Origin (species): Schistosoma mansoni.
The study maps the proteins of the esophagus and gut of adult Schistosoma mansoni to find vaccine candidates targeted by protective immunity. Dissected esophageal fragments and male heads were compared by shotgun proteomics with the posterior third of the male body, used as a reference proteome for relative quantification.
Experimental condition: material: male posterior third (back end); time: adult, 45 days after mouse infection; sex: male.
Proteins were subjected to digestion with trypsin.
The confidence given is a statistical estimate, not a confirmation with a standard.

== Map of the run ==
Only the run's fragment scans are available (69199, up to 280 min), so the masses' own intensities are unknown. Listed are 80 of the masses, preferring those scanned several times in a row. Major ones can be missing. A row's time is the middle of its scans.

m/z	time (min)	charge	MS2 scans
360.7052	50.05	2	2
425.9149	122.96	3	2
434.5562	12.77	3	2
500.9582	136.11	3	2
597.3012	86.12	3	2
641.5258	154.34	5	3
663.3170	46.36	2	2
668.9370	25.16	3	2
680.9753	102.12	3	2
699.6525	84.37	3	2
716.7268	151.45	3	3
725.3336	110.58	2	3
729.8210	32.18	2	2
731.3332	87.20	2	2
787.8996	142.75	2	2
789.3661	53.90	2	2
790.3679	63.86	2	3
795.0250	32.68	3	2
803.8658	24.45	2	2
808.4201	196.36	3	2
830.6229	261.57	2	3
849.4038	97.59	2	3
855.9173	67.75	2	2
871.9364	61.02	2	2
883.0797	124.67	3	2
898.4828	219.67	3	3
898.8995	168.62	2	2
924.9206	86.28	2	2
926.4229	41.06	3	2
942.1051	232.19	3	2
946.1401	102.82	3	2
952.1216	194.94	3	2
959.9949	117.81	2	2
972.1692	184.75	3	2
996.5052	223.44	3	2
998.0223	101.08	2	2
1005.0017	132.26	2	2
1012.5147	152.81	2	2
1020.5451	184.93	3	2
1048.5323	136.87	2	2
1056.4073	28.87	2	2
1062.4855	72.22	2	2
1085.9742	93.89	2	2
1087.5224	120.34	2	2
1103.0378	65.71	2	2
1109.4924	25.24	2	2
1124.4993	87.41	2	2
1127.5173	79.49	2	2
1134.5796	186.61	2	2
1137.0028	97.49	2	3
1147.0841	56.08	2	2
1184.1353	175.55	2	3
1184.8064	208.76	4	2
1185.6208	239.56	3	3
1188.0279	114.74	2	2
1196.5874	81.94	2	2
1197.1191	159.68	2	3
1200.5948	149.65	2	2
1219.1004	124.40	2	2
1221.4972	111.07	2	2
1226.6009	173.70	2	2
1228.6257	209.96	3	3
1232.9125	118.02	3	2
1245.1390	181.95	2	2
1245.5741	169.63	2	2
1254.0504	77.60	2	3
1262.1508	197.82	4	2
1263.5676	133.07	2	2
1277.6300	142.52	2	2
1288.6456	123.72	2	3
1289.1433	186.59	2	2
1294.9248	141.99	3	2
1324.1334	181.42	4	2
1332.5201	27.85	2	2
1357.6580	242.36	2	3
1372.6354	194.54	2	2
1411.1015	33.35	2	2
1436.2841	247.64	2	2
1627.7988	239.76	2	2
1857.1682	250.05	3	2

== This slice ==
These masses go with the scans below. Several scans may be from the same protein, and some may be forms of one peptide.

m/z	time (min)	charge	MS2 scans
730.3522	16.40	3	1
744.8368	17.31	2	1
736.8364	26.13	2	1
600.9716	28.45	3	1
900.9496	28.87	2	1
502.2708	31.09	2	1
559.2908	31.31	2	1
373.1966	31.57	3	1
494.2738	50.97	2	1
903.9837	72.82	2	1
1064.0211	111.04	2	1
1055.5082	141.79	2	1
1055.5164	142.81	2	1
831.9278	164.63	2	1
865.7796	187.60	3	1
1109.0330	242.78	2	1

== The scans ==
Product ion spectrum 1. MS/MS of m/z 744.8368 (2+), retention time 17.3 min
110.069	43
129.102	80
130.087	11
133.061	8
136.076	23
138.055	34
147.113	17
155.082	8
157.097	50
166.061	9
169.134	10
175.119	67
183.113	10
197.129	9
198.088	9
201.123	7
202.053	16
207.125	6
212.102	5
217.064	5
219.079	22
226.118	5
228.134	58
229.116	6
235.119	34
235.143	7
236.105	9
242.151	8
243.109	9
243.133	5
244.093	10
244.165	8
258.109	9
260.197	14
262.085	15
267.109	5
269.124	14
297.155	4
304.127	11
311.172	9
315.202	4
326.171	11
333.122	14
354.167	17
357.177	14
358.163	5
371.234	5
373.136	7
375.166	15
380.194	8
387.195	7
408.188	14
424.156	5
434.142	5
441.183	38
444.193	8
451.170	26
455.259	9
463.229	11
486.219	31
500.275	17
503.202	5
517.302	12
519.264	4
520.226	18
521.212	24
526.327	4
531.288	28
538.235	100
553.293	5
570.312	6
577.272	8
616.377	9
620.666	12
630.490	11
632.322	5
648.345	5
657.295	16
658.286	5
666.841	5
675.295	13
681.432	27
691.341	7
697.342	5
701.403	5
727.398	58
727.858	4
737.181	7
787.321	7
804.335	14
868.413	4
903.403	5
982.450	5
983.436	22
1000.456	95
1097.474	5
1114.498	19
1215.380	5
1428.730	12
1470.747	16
Fragment ions: 133.061: y1 +N, 304.127: y4 +GGG, 441.183: y5 +H, 538.235: y6 +P, 675.295: y7 +H, 804.335: y8 +E, 903.403: y9 +V, 1000.456: y10 +P, 1114.498: y11 +N, 157.097: b2 +GV, 228.134: b3 +A, 375.166: b4 +M(ox), 424.156: y5-NH3, 521.212: y6-NH3, 982.450: y10-H2O, 983.436: y10-NH3, 1097.474: y11-NH3, 311.172: b4-CH4SO, 129.102: a2, 326.171: internal PVE, 333.122: internal AM(ox)N, 463.229: internal PVEH, 697.342: internal PVEHPH, 110.069: immonium H
Proposed peptides:
1) GVAM(ox)NPVEHPHGGGN	0.99
Protein: Large ribosomal subunit protein uL2 (G4LY29)

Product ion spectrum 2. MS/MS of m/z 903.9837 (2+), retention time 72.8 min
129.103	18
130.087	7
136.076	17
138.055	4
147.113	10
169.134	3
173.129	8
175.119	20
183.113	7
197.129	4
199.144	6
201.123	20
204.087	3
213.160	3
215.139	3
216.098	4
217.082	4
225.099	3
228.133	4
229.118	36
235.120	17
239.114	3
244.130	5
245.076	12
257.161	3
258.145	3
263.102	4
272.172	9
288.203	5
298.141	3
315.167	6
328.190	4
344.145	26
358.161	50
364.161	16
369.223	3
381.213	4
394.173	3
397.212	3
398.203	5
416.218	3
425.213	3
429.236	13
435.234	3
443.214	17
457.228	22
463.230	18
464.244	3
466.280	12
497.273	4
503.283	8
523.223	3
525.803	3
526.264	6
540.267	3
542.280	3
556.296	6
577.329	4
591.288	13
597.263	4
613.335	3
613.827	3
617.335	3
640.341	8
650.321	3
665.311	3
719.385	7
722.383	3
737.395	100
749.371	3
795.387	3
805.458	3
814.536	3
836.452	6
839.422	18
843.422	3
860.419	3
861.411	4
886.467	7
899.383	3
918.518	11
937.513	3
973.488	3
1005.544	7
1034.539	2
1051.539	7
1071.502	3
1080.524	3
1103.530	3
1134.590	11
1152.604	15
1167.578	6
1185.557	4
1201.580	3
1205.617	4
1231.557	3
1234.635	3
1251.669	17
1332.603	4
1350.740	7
Fragment ions: 147.113: y1 +K, 503.283: y4 +EVQ, 640.341: y5 +H, 737.395: y6 +P, 836.452: y7 +V, 937.513: y8 +T, 1152.604: y10 +TN, 1251.669: y11 +V, 1350.740: y12 +V, 229.118: b2 +ID, 358.161: b3 +E, 457.228: b4 +V, 556.296: b5 +V, 129.103: y1-H2O, 130.087: y1-NH3, 257.161: y2-H2O, 258.145: y2-NH3, 719.385: y6-H2O, 1034.539: y9-NH3, 1134.590: y10-H2O, 1234.635: y11-NH3, 617.335: y11-H2O^2+, 201.123: a2, 429.236: a4, 169.134: internal VP-CO, 197.129: internal VP, 199.144: internal VV, 216.098: internal TN, 217.082: internal DE-CO, 228.133: internal VQ, 235.120: internal PH, 245.076: internal DE, 315.167: internal VTN, 328.190: internal EVV, 344.145: internal DEV, 364.161: internal PHE, 435.234: internal TVPH, 443.214: internal DEVV, 463.230: internal VPHE, 591.288: internal PHEVQ
Proposed peptides:
1) IDEVVVTNTVPHEVQK	0.99
Protein: Putative ribose-phosphate pyrophosphokinase 1,2 (G4VHZ6)

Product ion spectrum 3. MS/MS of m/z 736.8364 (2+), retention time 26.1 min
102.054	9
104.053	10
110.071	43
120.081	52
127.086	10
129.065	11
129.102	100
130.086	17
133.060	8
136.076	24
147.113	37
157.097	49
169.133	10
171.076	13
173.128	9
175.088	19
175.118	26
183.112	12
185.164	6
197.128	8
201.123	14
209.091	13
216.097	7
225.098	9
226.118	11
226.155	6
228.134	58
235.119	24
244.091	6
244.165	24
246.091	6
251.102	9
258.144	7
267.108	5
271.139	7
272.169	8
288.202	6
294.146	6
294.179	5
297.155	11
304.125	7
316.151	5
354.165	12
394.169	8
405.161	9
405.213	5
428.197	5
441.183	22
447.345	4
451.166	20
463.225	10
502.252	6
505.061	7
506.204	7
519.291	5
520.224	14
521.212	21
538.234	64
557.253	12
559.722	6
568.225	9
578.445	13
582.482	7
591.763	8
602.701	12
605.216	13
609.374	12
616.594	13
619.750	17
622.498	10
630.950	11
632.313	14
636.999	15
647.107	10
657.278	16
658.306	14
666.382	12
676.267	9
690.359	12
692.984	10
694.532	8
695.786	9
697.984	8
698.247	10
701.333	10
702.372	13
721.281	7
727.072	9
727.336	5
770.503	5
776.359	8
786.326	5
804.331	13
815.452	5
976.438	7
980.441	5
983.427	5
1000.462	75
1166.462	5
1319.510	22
Relative to scan 1, this peptide measures about 16.00 Da lighter. Recurring here: that scan's b2, b3, y1, y4, y5, y6, y8 and y10.
Fragment ions: 133.060: y1 +N, 304.125: y4 +GGG, 441.183: y5 +H, 538.234: y6 +P, 804.331: y8 +EH, 1000.462: y10 +PV, 157.097: b2 +GV, 228.134: b3 +A, 521.212: y6-NH3, 786.326: y8-H2O, 983.427: y10-NH3, 129.102: a2, 463.225: internal PVEH, 102.054: immonium E, 104.053: immonium M, 110.071: immonium H
Proposed peptides:
1) GVAMNPVEHPHGGGN	0.99
Protein: Large ribosomal subunit protein uL2 (G4LY29)

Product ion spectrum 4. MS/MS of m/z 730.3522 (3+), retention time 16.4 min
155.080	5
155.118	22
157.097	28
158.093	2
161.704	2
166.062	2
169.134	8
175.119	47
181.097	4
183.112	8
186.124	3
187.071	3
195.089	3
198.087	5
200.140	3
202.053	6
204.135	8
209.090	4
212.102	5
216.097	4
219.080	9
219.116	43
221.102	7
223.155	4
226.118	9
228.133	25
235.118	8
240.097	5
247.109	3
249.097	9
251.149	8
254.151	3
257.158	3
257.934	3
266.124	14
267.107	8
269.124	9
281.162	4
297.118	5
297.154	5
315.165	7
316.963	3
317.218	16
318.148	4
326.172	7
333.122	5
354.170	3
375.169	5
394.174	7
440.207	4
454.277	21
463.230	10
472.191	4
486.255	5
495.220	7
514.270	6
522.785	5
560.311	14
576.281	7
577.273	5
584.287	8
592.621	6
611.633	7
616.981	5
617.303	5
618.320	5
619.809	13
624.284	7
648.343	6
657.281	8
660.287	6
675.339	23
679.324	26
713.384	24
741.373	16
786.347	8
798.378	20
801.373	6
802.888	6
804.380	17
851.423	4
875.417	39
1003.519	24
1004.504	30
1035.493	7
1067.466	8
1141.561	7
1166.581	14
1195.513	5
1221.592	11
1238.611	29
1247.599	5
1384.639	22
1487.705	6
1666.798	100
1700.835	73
Compared with scan 1, the neutral mass is about 700.38 Da heavier. Shared peaks include that scan's b2, b3 and b4. Shifted by that mass: that scan's y4 to 1004.504 (y10 here), y5 to 1141.561 (y11 here), y6 to 1238.611 (y12 here), y10 to 1700.835 (y16 here).
Fragment ions: 204.135: y2 +GK, 317.218: y3 +I, 454.277: y4 +H, 1004.504: y10, 1141.561: y11 +H, 1238.611: y12 +P, 619.809: y12^2+, 1700.835: y16, 157.097: b2 +GV, 228.133: b3 +A, 375.169: b4 +M(ox), 186.124: y2-H2O, 1221.592: y12-NH3, 472.191: b5-NH3, 200.140: a3, 318.148: internal VAM(ox), 326.172: internal PVE, 333.122: internal AM(ox)N, 463.230: internal PVEH
Proposed peptides:
1) GVAM(ox)NPVEHPHGGGNHQHIGK	0.99
Protein: Large ribosomal subunit protein uL2 (G4LY29)

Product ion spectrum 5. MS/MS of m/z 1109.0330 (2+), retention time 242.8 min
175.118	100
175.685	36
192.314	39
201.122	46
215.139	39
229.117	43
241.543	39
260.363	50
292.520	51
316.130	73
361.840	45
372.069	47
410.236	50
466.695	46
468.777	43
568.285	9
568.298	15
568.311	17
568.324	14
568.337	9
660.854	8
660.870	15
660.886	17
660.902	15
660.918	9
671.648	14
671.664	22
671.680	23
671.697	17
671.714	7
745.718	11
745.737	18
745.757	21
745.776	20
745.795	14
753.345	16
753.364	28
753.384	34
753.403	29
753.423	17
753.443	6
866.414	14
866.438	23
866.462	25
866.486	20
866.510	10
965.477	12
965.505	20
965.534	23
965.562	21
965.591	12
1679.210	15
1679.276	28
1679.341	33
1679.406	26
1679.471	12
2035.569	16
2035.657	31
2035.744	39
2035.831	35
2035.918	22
Fragment ions: none made
Proposed peptides: unidentified

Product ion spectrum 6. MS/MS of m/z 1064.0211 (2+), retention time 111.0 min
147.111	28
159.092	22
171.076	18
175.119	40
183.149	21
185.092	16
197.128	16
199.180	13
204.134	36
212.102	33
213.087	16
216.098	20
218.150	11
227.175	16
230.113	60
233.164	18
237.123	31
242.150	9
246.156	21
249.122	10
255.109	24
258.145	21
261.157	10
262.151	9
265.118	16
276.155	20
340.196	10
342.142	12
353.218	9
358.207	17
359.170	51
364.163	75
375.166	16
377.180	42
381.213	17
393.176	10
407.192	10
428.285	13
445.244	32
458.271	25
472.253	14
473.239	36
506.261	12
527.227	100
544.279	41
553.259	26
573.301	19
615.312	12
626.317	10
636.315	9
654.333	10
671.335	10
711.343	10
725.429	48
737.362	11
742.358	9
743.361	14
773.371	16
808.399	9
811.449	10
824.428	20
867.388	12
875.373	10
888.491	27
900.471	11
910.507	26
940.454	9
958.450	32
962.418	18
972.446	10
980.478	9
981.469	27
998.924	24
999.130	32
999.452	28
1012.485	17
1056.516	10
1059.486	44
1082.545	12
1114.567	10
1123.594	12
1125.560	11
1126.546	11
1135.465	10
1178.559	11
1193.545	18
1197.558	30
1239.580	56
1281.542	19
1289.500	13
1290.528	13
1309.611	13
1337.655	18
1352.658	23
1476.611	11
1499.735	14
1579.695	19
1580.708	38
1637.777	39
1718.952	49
Fragment ions: 147.111: y1 +K, 204.134: y2 +G, 364.163: y3 +C(cam), 527.227: y4 +Y, 773.371: y6 +FV, 958.450: y8 +GQ, 1059.486: y9 +T, 1309.611: y11 +LH, 1637.777: y15, 230.113: b2 +QT, 377.180: b3 +F, 1178.559: y10-H2O, 940.454: y17-H2O^2+, 212.102: b2-H2O, 213.087: b2-NH3, 359.170: b3-H2O, 472.253: b4-H2O, 473.239: b4-NH3, 544.279: b5-NH3, 615.312: b6-NH3, 743.361: b7-H2O, 1337.655: b13-NH3, 742.358: b14-H2O^2+
Proposed peptides:
1) QTFIAAEGLHTGQFVYC(cam)GK	0.99
Protein: Large ribosomal subunit protein uL2 (G4LY29)

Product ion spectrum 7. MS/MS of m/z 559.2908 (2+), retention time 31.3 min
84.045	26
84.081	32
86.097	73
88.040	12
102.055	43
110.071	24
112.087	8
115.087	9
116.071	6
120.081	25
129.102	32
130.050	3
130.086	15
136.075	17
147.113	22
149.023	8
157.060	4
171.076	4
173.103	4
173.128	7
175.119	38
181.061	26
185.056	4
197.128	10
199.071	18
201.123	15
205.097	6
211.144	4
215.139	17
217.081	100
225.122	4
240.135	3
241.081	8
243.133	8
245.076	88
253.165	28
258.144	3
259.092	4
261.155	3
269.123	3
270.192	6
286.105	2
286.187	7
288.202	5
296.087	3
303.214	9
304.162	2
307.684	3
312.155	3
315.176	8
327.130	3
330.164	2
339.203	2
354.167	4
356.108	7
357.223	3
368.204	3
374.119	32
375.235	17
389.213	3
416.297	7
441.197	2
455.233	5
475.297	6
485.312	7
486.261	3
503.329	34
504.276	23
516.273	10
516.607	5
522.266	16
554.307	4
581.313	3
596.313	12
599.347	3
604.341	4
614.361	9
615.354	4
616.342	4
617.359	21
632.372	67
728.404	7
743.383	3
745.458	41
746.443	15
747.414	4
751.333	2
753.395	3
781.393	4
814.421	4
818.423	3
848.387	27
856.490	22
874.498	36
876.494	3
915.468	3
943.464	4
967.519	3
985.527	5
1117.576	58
Fragment ions: 175.119: y1 +R, 304.162: y2 +E, 522.266: y4 +FA, 751.333: y6 +ND, 848.387: y7 +P, 270.192: b2 +LR, 596.313: b5 +PND, 743.383: b6 +F, 814.421: b7 +A, 943.464: b8 +E, 253.165: b2-NH3, 915.468: a8, 1117.576: parent, 84.045: immonium E-H2O, 86.097: immonium L/I, 88.040: immonium D, 102.055: immonium E, 112.087: immonium R-NH3, 120.081: immonium F
Proposed peptides:
1) LRPNDFAER	0.99
Protein: Large ribosomal subunit protein uL2 (G4LY29)

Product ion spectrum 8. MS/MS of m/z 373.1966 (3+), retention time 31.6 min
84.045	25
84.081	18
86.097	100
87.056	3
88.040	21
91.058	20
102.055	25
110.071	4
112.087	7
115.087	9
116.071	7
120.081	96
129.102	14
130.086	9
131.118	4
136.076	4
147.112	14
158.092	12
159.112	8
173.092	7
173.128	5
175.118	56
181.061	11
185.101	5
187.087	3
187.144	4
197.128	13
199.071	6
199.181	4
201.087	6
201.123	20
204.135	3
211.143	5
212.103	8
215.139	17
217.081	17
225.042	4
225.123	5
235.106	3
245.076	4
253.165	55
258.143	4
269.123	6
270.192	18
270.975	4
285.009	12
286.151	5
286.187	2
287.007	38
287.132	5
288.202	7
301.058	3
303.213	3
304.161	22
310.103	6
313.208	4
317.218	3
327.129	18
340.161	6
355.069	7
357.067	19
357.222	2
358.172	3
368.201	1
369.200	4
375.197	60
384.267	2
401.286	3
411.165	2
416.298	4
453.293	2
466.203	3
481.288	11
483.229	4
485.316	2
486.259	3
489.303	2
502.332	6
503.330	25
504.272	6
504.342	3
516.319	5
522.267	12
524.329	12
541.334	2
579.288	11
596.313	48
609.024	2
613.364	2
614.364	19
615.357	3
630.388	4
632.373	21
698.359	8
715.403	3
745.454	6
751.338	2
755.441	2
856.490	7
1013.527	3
Same neutral mass as scan 7, at another charge and at about the same time. The peaks in common include scan 7's b2, b5, y1, y2, y4 and y6.
Fragment ions: 175.118: y1 +R, 304.161: y2 +E, 375.197: y3 +A, 522.267: y4 +F, 751.338: y6 +ND, 270.192: b2 +LR, 481.288: b4 +PN, 596.313: b5 +D, 158.092: y1-NH3, 286.151: y2-H2O, 287.132: y2-NH3, 358.172: y3-NH3, 253.165: b2-NH3, 579.288: b5-NH3, 453.293: a4, 173.092: internal AE-CO, 201.087: internal AE, 212.103: internal PN, 327.129: internal PND, 368.201: internal RPN, 483.229: internal RPND, 84.045: immonium E-H2O, 86.097: immonium L/I, 87.056: immonium N, 88.040: immonium D, 102.055: immonium E, 112.087: immonium R-NH3, 120.081: immonium F
Proposed peptides:
1) LRPNDFAER	0.99
Protein: Large ribosomal subunit protein uL2 (G4LY29)

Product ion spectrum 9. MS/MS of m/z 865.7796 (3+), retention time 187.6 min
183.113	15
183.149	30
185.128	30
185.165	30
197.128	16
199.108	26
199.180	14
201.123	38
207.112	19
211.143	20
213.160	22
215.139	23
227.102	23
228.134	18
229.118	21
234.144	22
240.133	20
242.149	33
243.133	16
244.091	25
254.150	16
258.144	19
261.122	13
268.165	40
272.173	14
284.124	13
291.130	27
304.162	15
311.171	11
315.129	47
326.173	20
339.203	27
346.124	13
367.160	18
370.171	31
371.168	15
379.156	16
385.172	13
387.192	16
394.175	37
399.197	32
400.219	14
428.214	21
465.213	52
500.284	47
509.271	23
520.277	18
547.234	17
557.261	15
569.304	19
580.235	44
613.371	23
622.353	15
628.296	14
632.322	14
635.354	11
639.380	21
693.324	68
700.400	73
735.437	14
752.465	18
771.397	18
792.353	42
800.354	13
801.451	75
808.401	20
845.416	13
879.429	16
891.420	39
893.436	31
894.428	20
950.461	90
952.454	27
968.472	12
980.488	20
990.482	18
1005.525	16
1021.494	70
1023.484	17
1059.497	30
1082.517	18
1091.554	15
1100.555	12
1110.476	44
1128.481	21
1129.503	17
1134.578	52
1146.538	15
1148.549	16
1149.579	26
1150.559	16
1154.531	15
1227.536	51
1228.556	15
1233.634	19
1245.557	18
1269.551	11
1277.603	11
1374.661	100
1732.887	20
Fragment ions: 632.322: y5, 792.353: y6 +C(cam), 891.420: y7 +V, 990.482: y8 +V, 1148.549: y10 +GT, 1277.603: y11 +E, 1374.661: y12 +P, 242.149: b2 +LQ, 639.380: b6, 752.465: b7 +L, 258.144: y2-H2O, 509.271: b5-NH3, 622.353: b6-NH3, 735.437: b7-NH3
Proposed peptides:
1) LQIGNILPIGAMPEGTVVC(cam)NLEEK	0.90
Protein: Large ribosomal subunit protein uL2 (G4LY29)

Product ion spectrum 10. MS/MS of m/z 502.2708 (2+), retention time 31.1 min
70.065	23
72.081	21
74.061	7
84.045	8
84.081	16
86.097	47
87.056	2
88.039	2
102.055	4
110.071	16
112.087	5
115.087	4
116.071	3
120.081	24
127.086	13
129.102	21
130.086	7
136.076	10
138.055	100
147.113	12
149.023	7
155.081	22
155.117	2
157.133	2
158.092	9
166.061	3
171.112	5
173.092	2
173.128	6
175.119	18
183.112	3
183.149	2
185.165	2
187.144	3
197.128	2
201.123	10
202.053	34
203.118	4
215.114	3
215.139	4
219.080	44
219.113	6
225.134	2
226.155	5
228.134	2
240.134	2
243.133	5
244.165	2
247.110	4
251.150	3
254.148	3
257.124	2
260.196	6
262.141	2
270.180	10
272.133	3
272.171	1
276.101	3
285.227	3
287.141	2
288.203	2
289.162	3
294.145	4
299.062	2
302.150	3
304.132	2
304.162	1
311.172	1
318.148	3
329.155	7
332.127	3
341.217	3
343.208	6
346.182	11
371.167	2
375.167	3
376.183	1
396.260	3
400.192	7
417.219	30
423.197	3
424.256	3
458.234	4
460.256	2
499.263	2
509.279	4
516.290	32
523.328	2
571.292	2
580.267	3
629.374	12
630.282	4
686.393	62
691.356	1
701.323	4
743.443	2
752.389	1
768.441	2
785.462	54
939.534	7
Fragment ions: 175.119: y1 +R, 289.162: y3 +GG, 346.182: y4 +G, 417.219: y5 +A, 516.290: y6 +V, 629.374: y7 +L, 686.393: y8 +G, 785.462: y9 +V, 219.080: b2 +AM(ox), 318.148: b3 +V, 375.167: b4 +G, 158.092: y1-NH3, 215.114: y2-NH3, 272.133: y3-NH3, 329.155: y4-NH3, 400.192: y5-NH3, 499.263: y6-NH3, 768.441: y9-NH3, 458.234: y10-NH3^2+, 155.081: b2-CH4SO, 254.148: b3-CH4SO, 311.172: b4-CH4SO, 424.256: b5-CH4SO, 171.112: internal GL, 228.134: internal VAG, 247.110: internal M(ox)V, 270.180: internal VGL, 304.132: internal M(ox)VG, 341.217: internal GLVA, 72.081: immonium V, 86.097: immonium L/I, 112.087: immonium R-NH3
Proposed peptides:
1) AM(ox)VGLVAGGGR	0.99
Protein: Large ribosomal subunit protein uL2 (G4LY29)

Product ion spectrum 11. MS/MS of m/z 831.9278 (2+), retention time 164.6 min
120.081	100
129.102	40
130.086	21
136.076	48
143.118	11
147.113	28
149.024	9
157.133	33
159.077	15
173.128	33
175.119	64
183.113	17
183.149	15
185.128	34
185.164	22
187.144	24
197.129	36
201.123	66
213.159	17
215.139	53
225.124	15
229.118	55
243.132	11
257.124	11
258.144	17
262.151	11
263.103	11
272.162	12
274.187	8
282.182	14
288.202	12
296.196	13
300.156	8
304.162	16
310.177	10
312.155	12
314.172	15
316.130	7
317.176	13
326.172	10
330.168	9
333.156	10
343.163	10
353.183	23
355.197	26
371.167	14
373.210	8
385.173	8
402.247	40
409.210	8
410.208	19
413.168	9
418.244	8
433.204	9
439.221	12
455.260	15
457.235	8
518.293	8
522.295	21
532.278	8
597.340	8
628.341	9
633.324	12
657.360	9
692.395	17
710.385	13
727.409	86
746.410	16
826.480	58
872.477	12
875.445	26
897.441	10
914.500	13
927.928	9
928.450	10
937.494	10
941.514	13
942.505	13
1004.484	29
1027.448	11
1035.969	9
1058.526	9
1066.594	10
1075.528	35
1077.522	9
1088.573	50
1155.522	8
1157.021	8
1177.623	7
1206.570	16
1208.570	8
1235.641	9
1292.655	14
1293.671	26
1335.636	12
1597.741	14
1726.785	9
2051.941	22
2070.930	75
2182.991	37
Fragment ions: 175.119: y1 +R, 288.202: y2 +L, 402.247: y3 +N, 727.409: y6 +PID, 826.480: y7 +V, 941.514: y8 +D, 1088.573: y9 +F, 1235.641: y10 +F, 1292.655: y11 +G, 243.132: b2 +EI, 710.385: y6-NH3, 225.124: b2-H2O, 353.183: b3-H2O, 410.208: b4-H2O, 215.139: a2, 312.155: internal DVP, 326.172: internal PID, 333.156: internal QGF, 343.163: internal IDN, 120.081: immonium F
Proposed peptides:
1) EIQGFFDVPIDNLR	0.99
Protein: Putative ribose-phosphate pyrophosphokinase 1,2 (G4VHZ6)
Probable second peptide in the scan: EVVEMAEELTVEER (2+, m/z 831.90): 229.118: b2, 304.162: y2, 433.204: y3, 633.324: y5, 875.445: y7, 1004.484: y8, 1075.528: y9, 1206.570: y10

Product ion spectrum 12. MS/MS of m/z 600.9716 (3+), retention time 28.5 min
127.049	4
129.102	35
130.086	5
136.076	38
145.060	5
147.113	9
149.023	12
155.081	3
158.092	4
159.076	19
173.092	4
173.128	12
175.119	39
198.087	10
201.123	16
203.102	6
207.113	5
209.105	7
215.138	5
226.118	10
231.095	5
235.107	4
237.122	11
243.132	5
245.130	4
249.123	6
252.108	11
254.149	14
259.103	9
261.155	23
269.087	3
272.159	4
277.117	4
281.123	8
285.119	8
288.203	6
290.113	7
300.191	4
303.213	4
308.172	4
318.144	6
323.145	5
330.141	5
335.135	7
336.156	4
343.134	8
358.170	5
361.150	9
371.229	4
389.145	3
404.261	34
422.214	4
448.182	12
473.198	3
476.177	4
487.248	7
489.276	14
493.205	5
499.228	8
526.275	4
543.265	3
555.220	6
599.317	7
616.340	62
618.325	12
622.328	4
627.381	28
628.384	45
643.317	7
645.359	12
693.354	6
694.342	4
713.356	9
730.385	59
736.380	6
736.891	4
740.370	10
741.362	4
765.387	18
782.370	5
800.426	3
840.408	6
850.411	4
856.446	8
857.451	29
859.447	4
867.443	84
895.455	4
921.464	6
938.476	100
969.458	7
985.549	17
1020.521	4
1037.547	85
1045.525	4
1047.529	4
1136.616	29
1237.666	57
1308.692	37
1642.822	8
Fragment ions: 175.119: y1 +R, 303.213: y2 +K, 404.261: y3 +T, 616.340: y5 +PD, 730.385: y6 +N, 867.443: y7 +H, 938.476: y8 +A, 1037.547: y9 +V, 1136.616: y10 +V, 1237.666: y11 +T, 1308.692: y12 +A, 736.380: y13^2+ +Y, 1642.822: y15 +GN, 159.076: b2 +AS, 330.141: b4 +GN, 493.205: b5 +Y, 158.092: y1-NH3, 599.317: y5-NH3, 713.356: y6-NH3, 850.411: y7-NH3, 1020.521: y9-NH3, 198.087: b3-H2O, 476.177: b5-NH3, 127.049: internal SG-H2O, 145.060: internal SG, 155.081: internal AT-H2O, 173.092: internal AT, 173.128: internal TV-CO, 201.123: internal TV, 207.113: internal YA-CO, 235.107: internal YA, 252.108: internal HN, 254.149: internal ATV-H2O, 259.103: internal SGN, 272.159: internal ATV, 300.191: internal TVV, 308.172: internal VAH, 318.144: internal YAT-H2O, 323.145: internal AHN, 335.135: internal GNY, 336.156: internal YAT, 371.229: internal ATVV, 422.214: internal VAHN, 136.076: immonium Y
Proposed peptides:
1) ASGNYATVVAHNPDTKR	0.99
Protein: Large ribosomal subunit protein uL2 (G4LY29)

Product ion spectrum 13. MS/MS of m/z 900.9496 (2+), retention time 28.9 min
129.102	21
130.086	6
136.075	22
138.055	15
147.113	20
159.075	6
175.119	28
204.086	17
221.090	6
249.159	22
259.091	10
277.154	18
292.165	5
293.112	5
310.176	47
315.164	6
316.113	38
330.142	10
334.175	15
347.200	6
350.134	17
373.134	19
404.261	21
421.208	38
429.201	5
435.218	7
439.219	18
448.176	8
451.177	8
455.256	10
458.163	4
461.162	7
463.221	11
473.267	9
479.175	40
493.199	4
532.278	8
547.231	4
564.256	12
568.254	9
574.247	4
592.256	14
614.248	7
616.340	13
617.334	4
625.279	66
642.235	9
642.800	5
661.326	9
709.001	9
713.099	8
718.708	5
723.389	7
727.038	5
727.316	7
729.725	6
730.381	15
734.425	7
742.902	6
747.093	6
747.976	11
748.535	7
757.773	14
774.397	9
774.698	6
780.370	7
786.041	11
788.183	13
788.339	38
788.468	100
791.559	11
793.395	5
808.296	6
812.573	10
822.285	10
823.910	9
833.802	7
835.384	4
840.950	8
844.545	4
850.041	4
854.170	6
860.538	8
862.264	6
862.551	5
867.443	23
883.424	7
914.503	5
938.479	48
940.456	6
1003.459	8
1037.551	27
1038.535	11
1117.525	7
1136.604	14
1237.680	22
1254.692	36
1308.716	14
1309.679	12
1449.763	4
The same neutral mass as scan 12, in a different charge state and at about the same time. The peaks in common include that scan's y5, y6, y7, y8, y9, y10, y11 and y12.
Fragment ions: 175.119: y1 +R, 404.261: y3 +TK, 616.340: y5 +PD, 730.381: y6 +N, 867.443: y7 +H, 938.479: y8 +A, 1037.551: y9 +V, 1136.604: y10 +V, 1237.680: y11 +T, 1308.716: y12 +A, 793.395: y14^2+ +NY, 159.075: b2 +AS, 330.142: b4 +GN, 493.199: b5 +Y, 136.075: immonium Y
Proposed peptides:
1) ASGNYATVVAHNPDTKR	0.99
Protein: Large ribosomal subunit protein uL2 (G4LY29)

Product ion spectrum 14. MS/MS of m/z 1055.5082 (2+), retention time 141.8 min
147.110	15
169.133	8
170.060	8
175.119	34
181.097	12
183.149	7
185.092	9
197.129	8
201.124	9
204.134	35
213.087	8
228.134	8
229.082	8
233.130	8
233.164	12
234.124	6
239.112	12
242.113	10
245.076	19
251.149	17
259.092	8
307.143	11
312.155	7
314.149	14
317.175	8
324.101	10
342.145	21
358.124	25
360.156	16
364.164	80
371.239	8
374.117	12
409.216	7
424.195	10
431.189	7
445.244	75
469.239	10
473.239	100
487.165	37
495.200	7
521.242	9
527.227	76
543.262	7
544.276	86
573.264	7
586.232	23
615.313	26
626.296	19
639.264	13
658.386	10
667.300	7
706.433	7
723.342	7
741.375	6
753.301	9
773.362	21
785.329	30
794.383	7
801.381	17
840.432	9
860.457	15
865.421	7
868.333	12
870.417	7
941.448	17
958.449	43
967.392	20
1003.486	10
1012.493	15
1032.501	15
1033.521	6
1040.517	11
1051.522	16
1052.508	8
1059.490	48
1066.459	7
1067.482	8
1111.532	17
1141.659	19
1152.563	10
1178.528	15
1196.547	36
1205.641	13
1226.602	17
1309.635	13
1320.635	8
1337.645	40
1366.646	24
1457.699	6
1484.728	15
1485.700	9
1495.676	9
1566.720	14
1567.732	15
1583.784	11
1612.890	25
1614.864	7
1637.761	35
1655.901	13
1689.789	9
Relative to scan 6, this peptide measures about 17.03 Da lighter. The peaks in common include that scan's y2, y3, y4, y6, y8, y9, y11 and y15. Moved by the same mass: scan 6's b2 to 213.087, b3 to 360.156.
Fragment ions: 204.134: y2 +GK, 364.164: y3 +C(cam), 527.227: y4 +Y, 626.296: y5 +V, 773.362: y6 +F, 958.449: y8 +GQ, 1059.490: y9 +T, 1196.547: y10 +H, 1309.635: y11 +L, 1366.646: y12 +G, 1566.720: y14 +AE, 1637.761: y15 +A, 213.087: b2 +(pyro)-QT, 360.156: b3 +F, 473.239: b4 +I, 544.276: b5 +A, 615.313: b6 +A, 801.381: b8 +EG, 1051.522: b10 +LH, 1152.563: b11 +T, 1337.645: b13 +GQ, 1484.728: b14 +F, 1583.784: b15 +V, 521.242: y9-H2O^2+, 1178.528: y10-H2O, 342.145: b3-H2O, 1033.521: b10-H2O, 1320.635: b13-NH3, 865.421: b16-NH3^2+, 185.092: a2, 445.244: a4, 239.112: internal HT, 251.149: internal LH, 324.101: internal YC(cam), 409.216: internal GLHT, 424.195: internal HTGQ, 1567.732: y14 13C
Proposed peptides:
1) (pyro)-QTFIAAEGLHTGQFVYC(cam)GK	0.99
Protein: Large ribosomal subunit protein uL2 (G4LY29)

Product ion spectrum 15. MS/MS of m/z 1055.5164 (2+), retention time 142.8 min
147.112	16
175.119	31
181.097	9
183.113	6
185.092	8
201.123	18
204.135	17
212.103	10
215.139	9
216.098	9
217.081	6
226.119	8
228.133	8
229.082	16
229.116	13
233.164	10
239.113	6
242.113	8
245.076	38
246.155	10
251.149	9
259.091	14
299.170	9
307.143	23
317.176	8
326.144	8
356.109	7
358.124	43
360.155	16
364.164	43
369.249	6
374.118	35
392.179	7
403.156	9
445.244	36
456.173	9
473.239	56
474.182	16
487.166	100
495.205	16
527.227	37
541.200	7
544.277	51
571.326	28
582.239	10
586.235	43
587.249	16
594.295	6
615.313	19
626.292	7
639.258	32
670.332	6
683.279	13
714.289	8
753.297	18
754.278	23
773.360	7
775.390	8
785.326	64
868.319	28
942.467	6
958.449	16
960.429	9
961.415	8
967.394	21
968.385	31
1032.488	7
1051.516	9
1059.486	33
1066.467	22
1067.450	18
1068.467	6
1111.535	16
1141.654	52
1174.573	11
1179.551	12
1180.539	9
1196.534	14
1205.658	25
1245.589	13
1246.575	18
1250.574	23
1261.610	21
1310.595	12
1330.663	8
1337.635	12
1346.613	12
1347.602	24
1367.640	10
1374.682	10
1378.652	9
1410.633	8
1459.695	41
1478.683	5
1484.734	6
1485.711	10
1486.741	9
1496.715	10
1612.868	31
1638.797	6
The same precursor as scan 14. Shared peaks include scan 14's y2, y3, y4, y5, y6, y8, y9 and y10.
Fragment ions: 147.112: y1 +K, 204.135: y2 +G, 364.164: y3 +C(cam), 527.227: y4 +Y, 626.292: y5 +V, 773.360: y6 +F, 958.449: y8 +GQ, 1059.486: y9 +T, 1196.534: y10 +H, 360.155: b3 +(pyro)-QTF, 473.239: b4 +I, 544.277: b5 +A, 615.313: b6 +A, 1051.516: b10, 1337.635: b13 +TGQ, 1484.734: b14 +F, 1478.683: y13-NH3, 185.092: a2, 445.244: a4
Proposed peptides:
1) (pyro)-QTFIAAEGLHTGQFVYC(cam)GK	0.90
Protein: Large ribosomal subunit protein uL2 (G4LY29)

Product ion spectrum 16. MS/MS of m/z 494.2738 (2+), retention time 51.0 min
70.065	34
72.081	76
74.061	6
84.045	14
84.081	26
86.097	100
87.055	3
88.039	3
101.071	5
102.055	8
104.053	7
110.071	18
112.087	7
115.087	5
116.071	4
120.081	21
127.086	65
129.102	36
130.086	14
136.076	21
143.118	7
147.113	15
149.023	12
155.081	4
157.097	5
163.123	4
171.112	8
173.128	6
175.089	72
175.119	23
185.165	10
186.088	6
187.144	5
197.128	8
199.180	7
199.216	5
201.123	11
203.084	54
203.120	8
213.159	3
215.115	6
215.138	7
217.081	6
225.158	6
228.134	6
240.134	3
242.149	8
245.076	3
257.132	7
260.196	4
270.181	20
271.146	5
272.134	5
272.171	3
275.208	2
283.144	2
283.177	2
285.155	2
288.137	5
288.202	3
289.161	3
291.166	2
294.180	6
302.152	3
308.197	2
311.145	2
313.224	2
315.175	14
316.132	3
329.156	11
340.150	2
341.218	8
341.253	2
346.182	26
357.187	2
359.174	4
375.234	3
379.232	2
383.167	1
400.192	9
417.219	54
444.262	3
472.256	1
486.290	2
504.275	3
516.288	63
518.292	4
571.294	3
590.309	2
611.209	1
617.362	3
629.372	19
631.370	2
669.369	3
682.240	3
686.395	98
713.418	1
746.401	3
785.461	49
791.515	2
Compared with scan 10, this peptide measures about 15.99 Da lighter. Shared peaks include that scan's y1, y3, y4, y5, y6, y7, y8 and y9. Shifted by that mass: scan 10's b2 to 203.084, b3 to 302.152, b4 to 359.174.
Fragment ions: 175.119: y1 +R, 289.161: y3 +GG, 346.182: y4 +G, 417.219: y5 +A, 516.288: y6 +V, 629.372: y7 +L, 686.395: y8 +G, 785.461: y9 +V, 203.084: b2 +AM, 302.152: b3 +V, 359.174: b4 +G, 472.256: b5 +L, 215.115: y2-NH3, 272.134: y3-NH3, 329.156: y4-NH3, 400.192: y5-NH3, 669.369: y8-NH3, 175.089: a2, 444.262: a5, 129.102: internal VG-CO, 143.118: internal GL-CO, 157.097: internal VG, 171.112: internal GL, 185.165: internal LV-CO, 186.088: internal AGG, 213.159: internal LV, 228.134: internal VAG, 270.181: internal VGL, 285.155: internal VAGG, 288.137: internal MVG, 341.218: internal GLVA, 72.081: immonium V, 86.097: immonium L/I, 104.053: immonium M, 112.087: immonium R-NH3
Proposed peptides:
1) AMVGLVAGGGR	0.99
Protein: Large ribosomal subunit protein uL2 (G4LY29)

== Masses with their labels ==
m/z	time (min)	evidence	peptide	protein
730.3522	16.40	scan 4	GVAM(ox)NPVEHPHGGGNHQHIGK	Large ribosomal subunit protein uL2 (G4LY29)
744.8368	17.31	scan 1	GVAM(ox)NPVEHPHGGGN	Large ribosomal subunit protein uL2 (G4LY29)
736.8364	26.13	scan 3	GVAMNPVEHPHGGGN	Large ribosomal subunit protein uL2 (G4LY29)
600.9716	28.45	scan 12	ASGNYATVVAHNPDTKR	Large ribosomal subunit protein uL2 (G4LY29)
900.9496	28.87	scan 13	ASGNYATVVAHNPDTKR	Large ribosomal subunit protein uL2 (G4LY29)
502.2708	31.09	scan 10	AM(ox)VGLVAGGGR	Large ribosomal subunit protein uL2 (G4LY29)
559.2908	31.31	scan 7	LRPNDFAER	Large ribosomal subunit protein uL2 (G4LY29)
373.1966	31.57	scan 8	LRPNDFAER	Large ribosomal subunit protein uL2 (G4LY29)
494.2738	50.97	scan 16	AMVGLVAGGGR	Large ribosomal subunit protein uL2 (G4LY29)
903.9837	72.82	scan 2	IDEVVVTNTVPHEVQK	Putative ribose-phosphate pyrophosphokinase 1,2 (G4VHZ6)
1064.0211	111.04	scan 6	QTFIAAEGLHTGQFVYC(cam)GK	Large ribosomal subunit protein uL2 (G4LY29)
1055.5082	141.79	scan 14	(pyro)-QTFIAAEGLHTGQFVYC(cam)GK	Large ribosomal subunit protein uL2 (G4LY29)
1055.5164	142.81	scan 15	(pyro)-QTFIAAEGLHTGQFVYC(cam)GK	Large ribosomal subunit protein uL2 (G4LY29)
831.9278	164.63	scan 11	EIQGFFDVPIDNLR	Putative ribose-phosphate pyrophosphokinase 1,2 (G4VHZ6)
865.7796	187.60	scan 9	LQIGNILPIGAMPEGTVVC(cam)NLEEK	Large ribosomal subunit protein uL2 (G4LY29)
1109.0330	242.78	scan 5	unknown	-

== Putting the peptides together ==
- Scans 1, 3, 4, 6, 7, 8, 9, 10, 12, 13, 14, 15 and 16: 7 peptides of Large ribosomal subunit protein uL2 (G4LY29). These scans cover residues 29-37, 74-92, 96-119, 129-145, 164-174 and 201-221 of its 259 residues.
- Scans 2 and 11: 2 peptides of Putative ribose-phosphate pyrophosphokinase 1,2 (G4VHZ6). These scans cover residues 158-171 and 325-340 of its 379 residues.